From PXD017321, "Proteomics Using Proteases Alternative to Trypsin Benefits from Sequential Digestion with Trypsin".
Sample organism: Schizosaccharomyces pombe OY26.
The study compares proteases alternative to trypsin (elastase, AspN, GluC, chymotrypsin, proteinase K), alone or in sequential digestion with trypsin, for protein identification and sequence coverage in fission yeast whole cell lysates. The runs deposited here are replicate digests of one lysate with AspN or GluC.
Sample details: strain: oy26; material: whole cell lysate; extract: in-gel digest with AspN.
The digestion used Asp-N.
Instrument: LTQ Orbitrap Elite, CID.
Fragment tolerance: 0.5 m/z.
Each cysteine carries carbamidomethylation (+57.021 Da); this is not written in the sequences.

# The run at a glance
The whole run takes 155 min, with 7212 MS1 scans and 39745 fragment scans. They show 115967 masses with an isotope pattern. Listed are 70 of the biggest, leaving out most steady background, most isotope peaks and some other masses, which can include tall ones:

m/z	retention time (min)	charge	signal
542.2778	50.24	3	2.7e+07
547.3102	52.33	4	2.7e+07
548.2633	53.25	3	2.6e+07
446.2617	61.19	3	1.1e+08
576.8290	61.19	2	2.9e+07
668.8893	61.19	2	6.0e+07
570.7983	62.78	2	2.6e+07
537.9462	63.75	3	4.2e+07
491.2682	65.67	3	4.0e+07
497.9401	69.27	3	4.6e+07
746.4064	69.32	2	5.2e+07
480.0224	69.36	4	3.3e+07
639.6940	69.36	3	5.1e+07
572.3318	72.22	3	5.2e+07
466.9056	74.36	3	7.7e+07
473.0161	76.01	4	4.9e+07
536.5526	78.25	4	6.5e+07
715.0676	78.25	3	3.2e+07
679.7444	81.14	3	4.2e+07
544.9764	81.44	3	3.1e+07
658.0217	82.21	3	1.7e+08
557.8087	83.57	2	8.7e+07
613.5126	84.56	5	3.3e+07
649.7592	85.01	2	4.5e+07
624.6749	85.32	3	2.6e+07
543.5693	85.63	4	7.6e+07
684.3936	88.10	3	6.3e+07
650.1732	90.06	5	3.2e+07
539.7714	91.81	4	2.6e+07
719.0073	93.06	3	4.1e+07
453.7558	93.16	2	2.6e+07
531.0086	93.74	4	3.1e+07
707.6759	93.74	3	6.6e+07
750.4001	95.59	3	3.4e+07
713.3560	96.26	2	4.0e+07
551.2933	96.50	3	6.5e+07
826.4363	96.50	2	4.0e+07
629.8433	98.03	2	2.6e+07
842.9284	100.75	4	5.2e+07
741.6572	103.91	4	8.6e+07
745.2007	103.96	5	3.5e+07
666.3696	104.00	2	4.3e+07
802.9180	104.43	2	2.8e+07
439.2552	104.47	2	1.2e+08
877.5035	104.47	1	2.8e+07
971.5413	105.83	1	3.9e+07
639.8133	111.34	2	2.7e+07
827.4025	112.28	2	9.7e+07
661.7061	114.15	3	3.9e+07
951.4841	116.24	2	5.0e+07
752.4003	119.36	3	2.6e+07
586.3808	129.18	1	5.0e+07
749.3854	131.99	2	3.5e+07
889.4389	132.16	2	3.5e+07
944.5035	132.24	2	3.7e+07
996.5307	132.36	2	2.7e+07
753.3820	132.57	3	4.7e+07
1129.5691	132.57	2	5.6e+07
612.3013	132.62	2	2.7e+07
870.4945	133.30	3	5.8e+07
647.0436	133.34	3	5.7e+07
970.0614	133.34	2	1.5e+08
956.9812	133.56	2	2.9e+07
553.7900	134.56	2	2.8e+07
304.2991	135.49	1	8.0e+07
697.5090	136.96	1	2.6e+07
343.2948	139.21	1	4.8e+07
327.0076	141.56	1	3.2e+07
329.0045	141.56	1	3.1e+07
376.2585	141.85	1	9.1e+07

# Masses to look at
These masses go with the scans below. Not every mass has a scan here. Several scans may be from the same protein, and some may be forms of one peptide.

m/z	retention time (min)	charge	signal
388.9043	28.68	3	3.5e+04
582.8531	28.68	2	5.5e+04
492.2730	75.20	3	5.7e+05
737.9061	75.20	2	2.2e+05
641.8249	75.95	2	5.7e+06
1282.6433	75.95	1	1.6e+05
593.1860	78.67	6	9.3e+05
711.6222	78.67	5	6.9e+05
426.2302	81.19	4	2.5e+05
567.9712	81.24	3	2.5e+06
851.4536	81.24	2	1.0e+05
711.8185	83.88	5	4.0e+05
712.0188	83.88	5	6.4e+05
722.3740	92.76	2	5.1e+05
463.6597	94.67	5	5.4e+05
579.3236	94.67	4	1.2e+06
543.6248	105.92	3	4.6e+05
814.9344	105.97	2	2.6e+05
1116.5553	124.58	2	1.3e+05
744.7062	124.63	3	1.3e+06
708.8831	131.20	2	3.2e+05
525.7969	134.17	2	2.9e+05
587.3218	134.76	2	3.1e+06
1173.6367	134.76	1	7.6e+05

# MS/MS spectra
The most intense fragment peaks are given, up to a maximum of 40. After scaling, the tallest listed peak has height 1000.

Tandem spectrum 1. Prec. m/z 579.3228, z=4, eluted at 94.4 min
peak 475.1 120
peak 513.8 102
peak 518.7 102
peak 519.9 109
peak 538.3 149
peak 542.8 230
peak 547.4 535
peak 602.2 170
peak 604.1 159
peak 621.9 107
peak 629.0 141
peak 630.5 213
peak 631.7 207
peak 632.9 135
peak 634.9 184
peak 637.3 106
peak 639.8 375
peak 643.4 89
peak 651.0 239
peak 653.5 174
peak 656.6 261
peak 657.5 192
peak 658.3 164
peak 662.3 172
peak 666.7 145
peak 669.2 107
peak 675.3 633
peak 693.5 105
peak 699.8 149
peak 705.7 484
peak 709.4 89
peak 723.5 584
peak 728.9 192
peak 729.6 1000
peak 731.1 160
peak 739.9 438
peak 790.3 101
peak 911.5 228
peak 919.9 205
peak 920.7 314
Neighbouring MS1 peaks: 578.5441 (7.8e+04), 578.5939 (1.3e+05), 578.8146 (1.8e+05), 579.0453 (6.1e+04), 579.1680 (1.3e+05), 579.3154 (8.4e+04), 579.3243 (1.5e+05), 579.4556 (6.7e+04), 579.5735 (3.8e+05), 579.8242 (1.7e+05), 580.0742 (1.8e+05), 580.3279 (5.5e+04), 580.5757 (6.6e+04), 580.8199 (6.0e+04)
Top candidate: (+42.01)-SAFKPYTEALEVLKKYEKK
Confidence: very strong, 99%
Source protein: Inosine-5'-monophosphate dehydrogenase (gua1, O14344)
Peak identities: 639.8 = y10++; 675.3 = y11++; 705.7 = y17+++; 723.5 = b18+++; 739.9 = y12++; 919.9 = y15++

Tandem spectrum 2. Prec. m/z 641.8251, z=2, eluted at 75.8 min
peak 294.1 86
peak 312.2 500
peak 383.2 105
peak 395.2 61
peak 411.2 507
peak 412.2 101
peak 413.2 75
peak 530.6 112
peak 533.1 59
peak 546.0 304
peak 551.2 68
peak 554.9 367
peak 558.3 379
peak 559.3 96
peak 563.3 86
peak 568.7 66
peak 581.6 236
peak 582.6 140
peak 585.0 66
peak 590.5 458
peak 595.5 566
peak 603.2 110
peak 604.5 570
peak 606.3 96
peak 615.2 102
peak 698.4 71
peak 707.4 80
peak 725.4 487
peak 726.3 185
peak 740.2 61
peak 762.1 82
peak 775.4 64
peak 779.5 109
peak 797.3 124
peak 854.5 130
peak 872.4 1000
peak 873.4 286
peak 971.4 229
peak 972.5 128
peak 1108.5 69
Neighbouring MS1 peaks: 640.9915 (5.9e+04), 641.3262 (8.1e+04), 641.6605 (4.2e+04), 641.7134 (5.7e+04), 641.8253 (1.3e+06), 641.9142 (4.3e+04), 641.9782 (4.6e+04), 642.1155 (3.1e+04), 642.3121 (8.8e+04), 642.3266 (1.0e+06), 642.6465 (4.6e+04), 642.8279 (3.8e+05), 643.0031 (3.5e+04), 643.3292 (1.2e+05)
Top candidate: DPVVFSPQHTVG
Confidence: very strong, 99%
Source protein: Inosine-5'-monophosphate dehydrogenase (gua1, O14344)
Peak identities: 294.1 = b3-H2O; 312.2 = b3; 383.2 = a4; 395.2 = y4-H2O; 411.2 = b4; 412.2 = b4 13C; 413.2 = y4; 554.9 = b10++; 558.3 = b5; 559.3 = b5 13C; 604.5 = b11++; 707.4 = y7-H2O; 725.4 = y7; 726.3 = y7 13C; 854.5 = y8-H2O; 872.4 = y8; 873.4 = y8 13C; 971.4 = y9; 972.5 = y9 13C; 1108.5 = b10

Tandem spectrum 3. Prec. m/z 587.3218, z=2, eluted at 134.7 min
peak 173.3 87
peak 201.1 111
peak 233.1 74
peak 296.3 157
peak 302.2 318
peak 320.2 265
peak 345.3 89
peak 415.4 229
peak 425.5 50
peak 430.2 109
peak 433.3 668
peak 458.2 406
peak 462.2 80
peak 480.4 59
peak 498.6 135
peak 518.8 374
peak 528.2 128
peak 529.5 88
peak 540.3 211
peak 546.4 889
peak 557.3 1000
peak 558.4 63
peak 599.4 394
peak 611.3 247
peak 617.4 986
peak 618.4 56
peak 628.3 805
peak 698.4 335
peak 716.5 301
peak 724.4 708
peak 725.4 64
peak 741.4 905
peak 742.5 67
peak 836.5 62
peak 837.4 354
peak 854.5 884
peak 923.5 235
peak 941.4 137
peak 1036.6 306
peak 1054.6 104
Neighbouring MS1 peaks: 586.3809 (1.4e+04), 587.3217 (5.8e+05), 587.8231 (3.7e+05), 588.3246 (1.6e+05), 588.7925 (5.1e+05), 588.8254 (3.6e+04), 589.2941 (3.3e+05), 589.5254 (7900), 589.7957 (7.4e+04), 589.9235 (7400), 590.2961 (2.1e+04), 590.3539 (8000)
Top candidate: DDNLVALLSLT
Confidence: very strong, 99%
Source protein: Inosine-5'-monophosphate dehydrogenase (gua1, O14344)
Peak identities: 233.1 = y2; 302.2 = y3-H2O; 320.2 = y3; 345.3 = b3; 430.2 = a4; 433.3 = y4; 458.2 = b4; 540.3 = b5-NH3; 546.4 = y5; 557.3 = b5; 558.4 = b5 13C; 611.3 = b6-NH3; 617.4 = y6; 618.4 = y6 13C; 628.3 = b6; 716.5 = y7; 724.4 = b7-NH3; 725.4 = b7-NH3 13C; 741.4 = b7; 742.5 = b7 13C; 836.5 = b8-H2O; 837.4 = b8-NH3; 854.5 = b8; 923.5 = b9-H2O; 941.4 = b9; 1036.6 = b10-H2O; 1054.6 = b10

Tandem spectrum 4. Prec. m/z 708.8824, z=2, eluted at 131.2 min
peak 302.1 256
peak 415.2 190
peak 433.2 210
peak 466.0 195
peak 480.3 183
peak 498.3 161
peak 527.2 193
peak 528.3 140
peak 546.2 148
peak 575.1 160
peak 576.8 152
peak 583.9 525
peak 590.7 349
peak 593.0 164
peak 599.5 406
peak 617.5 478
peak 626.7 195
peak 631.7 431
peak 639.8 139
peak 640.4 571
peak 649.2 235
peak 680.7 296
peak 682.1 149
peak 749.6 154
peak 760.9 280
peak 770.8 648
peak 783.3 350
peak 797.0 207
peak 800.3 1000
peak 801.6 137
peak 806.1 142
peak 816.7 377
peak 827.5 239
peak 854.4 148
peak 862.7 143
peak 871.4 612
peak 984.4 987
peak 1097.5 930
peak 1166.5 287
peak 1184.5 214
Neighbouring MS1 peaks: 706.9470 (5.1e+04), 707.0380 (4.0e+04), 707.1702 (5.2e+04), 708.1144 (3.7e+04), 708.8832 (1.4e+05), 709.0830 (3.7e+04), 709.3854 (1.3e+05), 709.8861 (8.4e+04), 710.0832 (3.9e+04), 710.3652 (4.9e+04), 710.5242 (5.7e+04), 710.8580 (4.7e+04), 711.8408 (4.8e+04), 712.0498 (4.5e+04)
Compared with scan 3, this peptide measures about 243.12 Da heavier. The peaks in common include scan 3's y4, y5 and y6. Moved by the same mass: scan 3's b5 to 800.3 (b7 here), b6 to 871.4 (b8 here), b7 to 984.4 (b9 here), b8 to 1097.5 (b10 here), b9 to 1184.5 (b11 here).
Top candidate: DKDDNLVALLSLT
Confidence: very strong, 99%
Source protein: Inosine-5'-monophosphate dehydrogenase (gua1, O14344)
Peak identities: 302.1 = y3-H2O; 415.2 = y4-H2O; 433.2 = y4; 546.2 = y5; 617.5 = y6; 649.2 = b12++; 783.3 = b7-NH3; 800.3 = b7; 854.4 = b8-NH3; 871.4 = b8; 984.4 = b9; 1097.5 = b10; 1166.5 = b11-H2O; 1184.5 = b11

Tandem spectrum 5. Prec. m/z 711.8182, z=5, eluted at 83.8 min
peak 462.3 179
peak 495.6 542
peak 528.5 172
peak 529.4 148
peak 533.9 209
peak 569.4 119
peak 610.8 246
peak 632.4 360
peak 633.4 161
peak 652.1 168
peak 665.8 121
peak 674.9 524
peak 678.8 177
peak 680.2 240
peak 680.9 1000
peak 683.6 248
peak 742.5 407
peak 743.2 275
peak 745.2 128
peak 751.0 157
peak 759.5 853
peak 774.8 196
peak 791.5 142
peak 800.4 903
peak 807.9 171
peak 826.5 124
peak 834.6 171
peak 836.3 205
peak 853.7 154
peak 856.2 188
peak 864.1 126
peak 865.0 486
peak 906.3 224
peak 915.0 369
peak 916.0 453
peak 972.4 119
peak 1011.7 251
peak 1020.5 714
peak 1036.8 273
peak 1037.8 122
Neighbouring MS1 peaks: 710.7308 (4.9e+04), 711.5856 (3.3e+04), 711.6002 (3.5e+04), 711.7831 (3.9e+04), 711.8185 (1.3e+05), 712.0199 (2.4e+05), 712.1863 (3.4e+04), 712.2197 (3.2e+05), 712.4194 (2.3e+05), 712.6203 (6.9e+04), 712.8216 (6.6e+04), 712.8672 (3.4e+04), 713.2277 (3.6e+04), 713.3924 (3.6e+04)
Top candidate: DVLKIKETKGFSGIPITEN(+0.98)GKLRGKLVGIVTSR
Confidence: moderate, 80%
Not ruled out: something unlisted - very weak, 20%
Source protein: Inosine-5'-monophosphate dehydrogenase (gua1, O14344), if the peptide is right
Peak identities: 462.3 = y4; 528.5 = b9++; 569.4 = b5; 632.4 = y6; 633.4 = y6 13C; 742.5 = y14++; 826.5 = b7; 864.1 = b16++; 865.0 = y16++; 1020.5 = y19++; 1036.8 = b19++

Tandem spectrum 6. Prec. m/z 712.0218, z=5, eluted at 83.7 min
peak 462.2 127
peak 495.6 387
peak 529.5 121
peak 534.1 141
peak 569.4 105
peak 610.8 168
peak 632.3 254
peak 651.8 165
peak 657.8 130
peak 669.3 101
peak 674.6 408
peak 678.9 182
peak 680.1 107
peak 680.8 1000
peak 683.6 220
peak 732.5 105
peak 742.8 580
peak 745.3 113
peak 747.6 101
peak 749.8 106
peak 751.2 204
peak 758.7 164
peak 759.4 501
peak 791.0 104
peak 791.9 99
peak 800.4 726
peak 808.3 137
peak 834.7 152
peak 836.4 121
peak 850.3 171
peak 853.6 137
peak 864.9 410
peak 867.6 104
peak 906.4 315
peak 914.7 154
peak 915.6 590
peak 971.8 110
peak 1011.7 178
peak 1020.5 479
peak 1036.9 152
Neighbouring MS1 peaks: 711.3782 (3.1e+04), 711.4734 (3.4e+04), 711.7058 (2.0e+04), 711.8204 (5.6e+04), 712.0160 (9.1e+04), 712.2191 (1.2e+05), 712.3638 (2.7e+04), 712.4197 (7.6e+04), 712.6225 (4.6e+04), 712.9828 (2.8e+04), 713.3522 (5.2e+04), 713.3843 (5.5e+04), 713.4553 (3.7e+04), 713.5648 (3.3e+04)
Top candidate: DVLKIKETKGFSGIPITEN(+0.98)GKLRGKLVGIVTSR selected as M+1
Confidence: moderate, 80%
Not ruled out: DVLKIKETKGFSGIPITENGKLRGKLVGIVTSR selected as M+2 - very weak, 10%
Source protein: Inosine-5'-monophosphate dehydrogenase (gua1, O14344)
Peak identities, assuming the first: 462.2 = y4; 569.4 = b5; 632.3 = y6; 680.8 = y19+++; 742.8 = y14++; 759.4 = b14++; 864.9 = y16++; 914.7 = b17++; 971.8 = y18++; 1020.5 = y19++; 1036.9 = b19++

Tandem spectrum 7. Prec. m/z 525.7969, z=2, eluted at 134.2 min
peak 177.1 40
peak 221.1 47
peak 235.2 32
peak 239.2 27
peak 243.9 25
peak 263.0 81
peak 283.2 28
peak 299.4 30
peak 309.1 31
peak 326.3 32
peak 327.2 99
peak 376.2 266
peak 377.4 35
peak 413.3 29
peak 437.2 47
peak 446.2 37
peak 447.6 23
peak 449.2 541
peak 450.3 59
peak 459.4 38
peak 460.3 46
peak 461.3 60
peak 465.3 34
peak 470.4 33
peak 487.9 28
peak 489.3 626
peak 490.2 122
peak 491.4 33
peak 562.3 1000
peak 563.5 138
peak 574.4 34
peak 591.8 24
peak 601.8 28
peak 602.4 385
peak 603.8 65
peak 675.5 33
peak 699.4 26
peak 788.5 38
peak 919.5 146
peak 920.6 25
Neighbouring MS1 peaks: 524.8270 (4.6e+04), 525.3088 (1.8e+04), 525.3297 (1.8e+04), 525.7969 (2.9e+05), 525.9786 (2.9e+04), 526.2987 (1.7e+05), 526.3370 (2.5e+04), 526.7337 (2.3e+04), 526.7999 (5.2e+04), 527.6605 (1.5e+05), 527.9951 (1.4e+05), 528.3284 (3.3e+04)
Top candidate: DFLILPGYI
Confidence: very strong, 99%
Source protein: Inosine-5'-monophosphate dehydrogenase (gua1, O14344)
Peak identities: 235.2 = a2; 263.0 = b2; 376.2 = b3; 377.4 = b3 13C; 449.2 = y4; 450.3 = y4 13C; 461.3 = a4; 489.3 = b4; 490.2 = b4 13C; 562.3 = y5; 574.4 = a5; 602.4 = b5; 675.5 = y6; 699.4 = b6; 788.5 = y7; 919.5 = b8; 920.6 = b8 13C

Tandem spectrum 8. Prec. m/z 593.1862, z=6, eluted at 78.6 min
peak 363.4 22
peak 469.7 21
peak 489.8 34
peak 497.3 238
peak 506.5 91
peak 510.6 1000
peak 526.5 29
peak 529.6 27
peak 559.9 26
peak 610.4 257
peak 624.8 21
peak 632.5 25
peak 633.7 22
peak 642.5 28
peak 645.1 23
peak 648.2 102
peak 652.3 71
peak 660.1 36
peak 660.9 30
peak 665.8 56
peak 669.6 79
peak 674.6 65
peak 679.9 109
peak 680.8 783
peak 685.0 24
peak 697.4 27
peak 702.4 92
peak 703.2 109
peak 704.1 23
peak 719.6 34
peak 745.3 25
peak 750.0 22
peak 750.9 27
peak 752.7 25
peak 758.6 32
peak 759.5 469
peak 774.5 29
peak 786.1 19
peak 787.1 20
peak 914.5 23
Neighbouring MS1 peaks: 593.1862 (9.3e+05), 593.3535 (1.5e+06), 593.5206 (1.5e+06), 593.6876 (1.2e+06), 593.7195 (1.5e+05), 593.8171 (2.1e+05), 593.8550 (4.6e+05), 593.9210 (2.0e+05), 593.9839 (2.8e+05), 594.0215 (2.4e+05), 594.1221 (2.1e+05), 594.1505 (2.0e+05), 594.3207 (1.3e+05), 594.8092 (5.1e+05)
Top candidate: DVLKIKETKGFSGIPITENGKLRGKLVGIVTSR
Confidence: strong, 90%
Source protein: Inosine-5'-monophosphate dehydrogenase (gua1, O14344)
Peak identities: 610.4 = y17+++ or b17+++; 632.5 = y6; 648.2 = y18+++; 697.4 = b6; 702.4 = b13++

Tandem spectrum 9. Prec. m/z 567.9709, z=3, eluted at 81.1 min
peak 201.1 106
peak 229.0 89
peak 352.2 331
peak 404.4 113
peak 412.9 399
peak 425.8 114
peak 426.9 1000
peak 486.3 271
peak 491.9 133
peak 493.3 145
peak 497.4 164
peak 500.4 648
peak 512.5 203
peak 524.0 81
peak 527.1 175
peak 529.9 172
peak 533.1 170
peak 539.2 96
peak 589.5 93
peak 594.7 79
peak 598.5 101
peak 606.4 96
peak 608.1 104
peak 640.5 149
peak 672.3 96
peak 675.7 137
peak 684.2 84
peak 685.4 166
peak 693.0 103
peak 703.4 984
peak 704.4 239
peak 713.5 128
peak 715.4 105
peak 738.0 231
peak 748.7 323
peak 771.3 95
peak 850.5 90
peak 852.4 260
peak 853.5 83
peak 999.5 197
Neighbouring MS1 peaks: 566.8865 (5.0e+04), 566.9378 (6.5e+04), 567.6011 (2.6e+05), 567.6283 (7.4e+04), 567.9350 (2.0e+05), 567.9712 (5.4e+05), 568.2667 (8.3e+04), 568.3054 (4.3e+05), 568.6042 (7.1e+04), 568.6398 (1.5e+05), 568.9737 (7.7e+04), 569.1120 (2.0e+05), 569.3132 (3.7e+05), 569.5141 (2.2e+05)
Top candidate: DLMKNLHFPLASKTS
Confidence: very strong, 99%
Source protein: Inosine-5'-monophosphate dehydrogenase (gua1, O14344)
Peak identities: 201.1 = a2; 229.0 = b2; 352.2 = y7++; 425.8 = y8++; 426.9 = b7++; 493.3 = y5; 500.4 = b8++; 529.9 = y14+++; 533.1 = b14+++; 606.4 = y6; 608.1 = y11++; 672.3 = y12++; 703.4 = y7; 704.4 = y7 13C; 715.4 = b6; 748.7 = b13++; 850.5 = y8; 852.4 = b7; 853.5 = b7 13C; 999.5 = b8

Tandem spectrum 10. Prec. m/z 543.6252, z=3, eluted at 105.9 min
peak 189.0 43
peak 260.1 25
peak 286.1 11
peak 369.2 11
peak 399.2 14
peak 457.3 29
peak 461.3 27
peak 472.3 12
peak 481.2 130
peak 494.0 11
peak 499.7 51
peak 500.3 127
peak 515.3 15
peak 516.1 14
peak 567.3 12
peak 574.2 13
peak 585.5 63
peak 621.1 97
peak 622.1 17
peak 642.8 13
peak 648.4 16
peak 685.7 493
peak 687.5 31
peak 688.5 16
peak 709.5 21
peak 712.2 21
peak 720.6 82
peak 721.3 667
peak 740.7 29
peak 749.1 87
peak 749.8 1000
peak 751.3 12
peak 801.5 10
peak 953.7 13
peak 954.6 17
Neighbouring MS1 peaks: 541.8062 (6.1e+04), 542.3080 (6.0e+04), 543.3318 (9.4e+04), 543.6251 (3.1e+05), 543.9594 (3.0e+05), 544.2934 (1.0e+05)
Top candidate: DDDRTRLALLAEAGL
Confidence: very strong, 99%
Source protein: Inosine-5'-monophosphate dehydrogenase (gua1, O14344)
Peak identities: 189.0 = y2; 260.1 = y3; 457.3 = b12+++; 481.2 = b13+++; 500.3 = b14+++; 585.5 = b10++; 621.1 = b11++; 685.7 = b12++; 721.3 = b13++; 749.8 = b14++

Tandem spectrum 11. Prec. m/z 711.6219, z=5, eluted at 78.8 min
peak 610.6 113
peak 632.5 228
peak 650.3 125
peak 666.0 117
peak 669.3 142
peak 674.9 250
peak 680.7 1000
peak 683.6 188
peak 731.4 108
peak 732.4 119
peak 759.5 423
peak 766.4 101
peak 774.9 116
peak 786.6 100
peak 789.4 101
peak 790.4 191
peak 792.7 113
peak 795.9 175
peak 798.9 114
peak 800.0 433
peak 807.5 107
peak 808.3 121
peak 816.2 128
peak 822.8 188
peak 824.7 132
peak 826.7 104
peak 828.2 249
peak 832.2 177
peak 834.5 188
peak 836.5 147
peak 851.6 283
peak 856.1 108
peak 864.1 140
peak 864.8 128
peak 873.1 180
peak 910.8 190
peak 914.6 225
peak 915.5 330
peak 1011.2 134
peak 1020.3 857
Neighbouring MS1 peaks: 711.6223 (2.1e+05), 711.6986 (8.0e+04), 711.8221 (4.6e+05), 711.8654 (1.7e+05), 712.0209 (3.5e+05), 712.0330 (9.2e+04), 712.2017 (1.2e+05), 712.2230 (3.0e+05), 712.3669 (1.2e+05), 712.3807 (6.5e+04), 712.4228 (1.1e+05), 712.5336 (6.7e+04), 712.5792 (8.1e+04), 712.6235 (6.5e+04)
Top candidate: DVLKIKETKGFSGIPITENGKLRGKLVGIVTSR
Confidence: strong, 90%
Source protein: Inosine-5'-monophosphate dehydrogenase (gua1, O14344)
Peak identities: 632.5 = y6; 731.4 = y7; 800.0 = y15++; 807.5 = b15++; 864.1 = y16++ or b16++; 914.6 = y17++ or b17++

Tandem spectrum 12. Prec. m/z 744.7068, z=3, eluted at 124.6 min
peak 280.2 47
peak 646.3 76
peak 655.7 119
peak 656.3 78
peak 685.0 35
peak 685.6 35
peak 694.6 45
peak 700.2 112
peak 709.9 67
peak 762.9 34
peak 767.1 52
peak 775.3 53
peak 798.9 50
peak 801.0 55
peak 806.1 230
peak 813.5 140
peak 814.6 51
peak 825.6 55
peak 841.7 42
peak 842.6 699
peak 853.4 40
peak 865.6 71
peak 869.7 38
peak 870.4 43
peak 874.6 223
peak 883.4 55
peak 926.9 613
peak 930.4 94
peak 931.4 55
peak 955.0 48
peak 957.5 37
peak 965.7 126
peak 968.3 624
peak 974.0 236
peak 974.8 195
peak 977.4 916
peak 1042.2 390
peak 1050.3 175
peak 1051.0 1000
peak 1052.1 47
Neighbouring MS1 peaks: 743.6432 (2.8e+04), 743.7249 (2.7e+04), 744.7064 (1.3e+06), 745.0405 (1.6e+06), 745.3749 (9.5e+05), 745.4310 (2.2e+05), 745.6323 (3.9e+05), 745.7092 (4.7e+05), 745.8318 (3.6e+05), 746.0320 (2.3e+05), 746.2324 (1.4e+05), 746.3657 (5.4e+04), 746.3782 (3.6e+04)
Top candidate: DGLSIDDLIRHNFQGGLTFN
Confidence: strong, 90%
Source protein: Inosine-5'-monophosphate dehydrogenase (gua1, O14344)
Peak identities: 280.2 = y2; 841.7 = b15++; 883.4 = y8; 926.9 = b17++; 930.4 = y16++; 974.0 = y17++; 977.4 = b18++; 1051.0 = b19++

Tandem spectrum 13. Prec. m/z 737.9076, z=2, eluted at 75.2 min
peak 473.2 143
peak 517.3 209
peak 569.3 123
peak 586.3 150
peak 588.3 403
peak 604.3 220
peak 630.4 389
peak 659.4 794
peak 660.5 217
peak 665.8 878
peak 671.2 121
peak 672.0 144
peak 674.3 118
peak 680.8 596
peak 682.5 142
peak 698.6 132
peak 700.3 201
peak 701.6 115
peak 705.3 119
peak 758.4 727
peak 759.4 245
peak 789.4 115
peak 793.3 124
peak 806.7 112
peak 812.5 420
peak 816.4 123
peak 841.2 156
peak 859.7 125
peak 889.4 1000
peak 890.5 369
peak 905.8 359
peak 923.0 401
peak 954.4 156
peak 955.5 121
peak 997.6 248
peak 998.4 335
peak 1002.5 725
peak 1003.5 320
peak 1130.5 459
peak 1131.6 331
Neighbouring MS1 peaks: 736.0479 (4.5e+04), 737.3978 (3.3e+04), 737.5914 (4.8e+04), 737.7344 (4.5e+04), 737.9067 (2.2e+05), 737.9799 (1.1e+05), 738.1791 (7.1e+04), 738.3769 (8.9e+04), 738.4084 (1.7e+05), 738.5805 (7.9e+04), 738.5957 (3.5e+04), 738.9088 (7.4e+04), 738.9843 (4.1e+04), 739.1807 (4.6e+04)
Top candidate: DTKQLMVAAAIGTR
Confidence: very strong, 99%
Source protein: Inosine-5'-monophosphate dehydrogenase (gua1, O14344)
Peak identities: 473.2 = b4; 517.3 = y5; 569.3 = b5-NH3; 586.3 = b5; 588.3 = y6; 630.4 = y12++; 659.4 = y7; 660.5 = y7 13C; 700.3 = b6-NH3; 758.4 = y8; 759.4 = y8 13C; 816.4 = b7; 889.4 = y9; 890.5 = y9 13C; 1002.5 = y10; 1003.5 = y10 13C; 1130.5 = y11; 1131.6 = y11 13C

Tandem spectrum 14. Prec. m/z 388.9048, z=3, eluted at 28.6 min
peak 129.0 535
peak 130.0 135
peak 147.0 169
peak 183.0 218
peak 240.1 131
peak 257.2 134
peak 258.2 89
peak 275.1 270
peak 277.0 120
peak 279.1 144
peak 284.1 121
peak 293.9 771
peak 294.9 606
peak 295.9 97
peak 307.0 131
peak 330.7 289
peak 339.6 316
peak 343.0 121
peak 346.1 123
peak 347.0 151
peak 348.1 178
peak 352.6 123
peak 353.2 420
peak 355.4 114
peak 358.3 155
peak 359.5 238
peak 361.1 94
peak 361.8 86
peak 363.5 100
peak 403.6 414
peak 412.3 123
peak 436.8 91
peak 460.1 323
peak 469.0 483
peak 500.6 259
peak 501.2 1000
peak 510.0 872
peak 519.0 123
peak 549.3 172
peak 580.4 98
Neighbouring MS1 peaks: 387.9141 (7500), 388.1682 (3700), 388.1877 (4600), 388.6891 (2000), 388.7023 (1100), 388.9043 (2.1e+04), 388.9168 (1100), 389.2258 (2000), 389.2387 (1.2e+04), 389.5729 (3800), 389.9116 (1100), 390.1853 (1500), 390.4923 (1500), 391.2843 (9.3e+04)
Top candidate: EVLKKYEKK
Confidence: very strong, 99%
Source protein: Inosine-5'-monophosphate dehydrogenase (gua1, O14344)
Peak identities: 147.0 = y1; 257.2 = y2-H2O; 275.1 = y2; 284.1 = y4++; 412.3 = y6++; 469.0 = y7++; 510.0 = b8++

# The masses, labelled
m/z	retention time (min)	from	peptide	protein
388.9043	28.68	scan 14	EVLKKYEKK	gua1
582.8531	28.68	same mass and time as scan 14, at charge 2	EVLKKYEKK	gua1
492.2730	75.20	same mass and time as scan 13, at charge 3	DTKQLMVAAAIGTR	gua1
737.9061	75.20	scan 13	DTKQLMVAAAIGTR	gua1
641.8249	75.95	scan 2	DPVVFSPQHTVG	gua1
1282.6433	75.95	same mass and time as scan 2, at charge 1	DPVVFSPQHTVG	gua1
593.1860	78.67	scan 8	DVLKIKETKGFSGIPITENGKLRGKLVGIVTSR	gua1
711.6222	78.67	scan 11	DVLKIKETKGFSGIPITENGKLRGKLVGIVTSR	gua1
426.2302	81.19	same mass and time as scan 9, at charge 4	DLMKNLHFPLASKTS	gua1
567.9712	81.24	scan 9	DLMKNLHFPLASKTS	gua1
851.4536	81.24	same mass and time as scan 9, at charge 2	DLMKNLHFPLASKTS	gua1
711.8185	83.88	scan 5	DVLKIKETKGFSGIPITEN(+0.98)GKLRGKLVGIVTSR (uncertain)	gua1, if the peptide is right
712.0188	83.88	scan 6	DVLKIKETKGFSGIPITEN(+0.98)GKLRGKLVGIVTSR selected as M+1 (uncertain)	gua1
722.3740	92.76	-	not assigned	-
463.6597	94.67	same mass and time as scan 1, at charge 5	(+42.01)-SAFKPYTEALEVLKKYEKK	gua1
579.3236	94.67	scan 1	(+42.01)-SAFKPYTEALEVLKKYEKK	gua1
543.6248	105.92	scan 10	DDDRTRLALLAEAGL	gua1
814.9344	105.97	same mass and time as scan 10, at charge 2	DDDRTRLALLAEAGL	gua1
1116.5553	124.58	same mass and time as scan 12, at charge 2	DGLSIDDLIRHNFQGGLTFN	gua1
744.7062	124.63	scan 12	DGLSIDDLIRHNFQGGLTFN	gua1
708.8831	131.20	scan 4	DKDDNLVALLSLT	gua1
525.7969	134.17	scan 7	DFLILPGYI	gua1
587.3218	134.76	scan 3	DDNLVALLSLT	gua1
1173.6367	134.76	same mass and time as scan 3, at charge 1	DDNLVALLSLT	gua1

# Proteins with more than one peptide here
- Scans 1, 2, 3, 4, 6, 7, 8, 9, 10, 11, 12, 13 and 14: 11 peptides of Inosine-5'-monophosphate dehydrogenase (gua1, O14344). These scans cover residues 2-49, 124-168 and 218-274 of its 524 residues. Scan 5 may belong here too.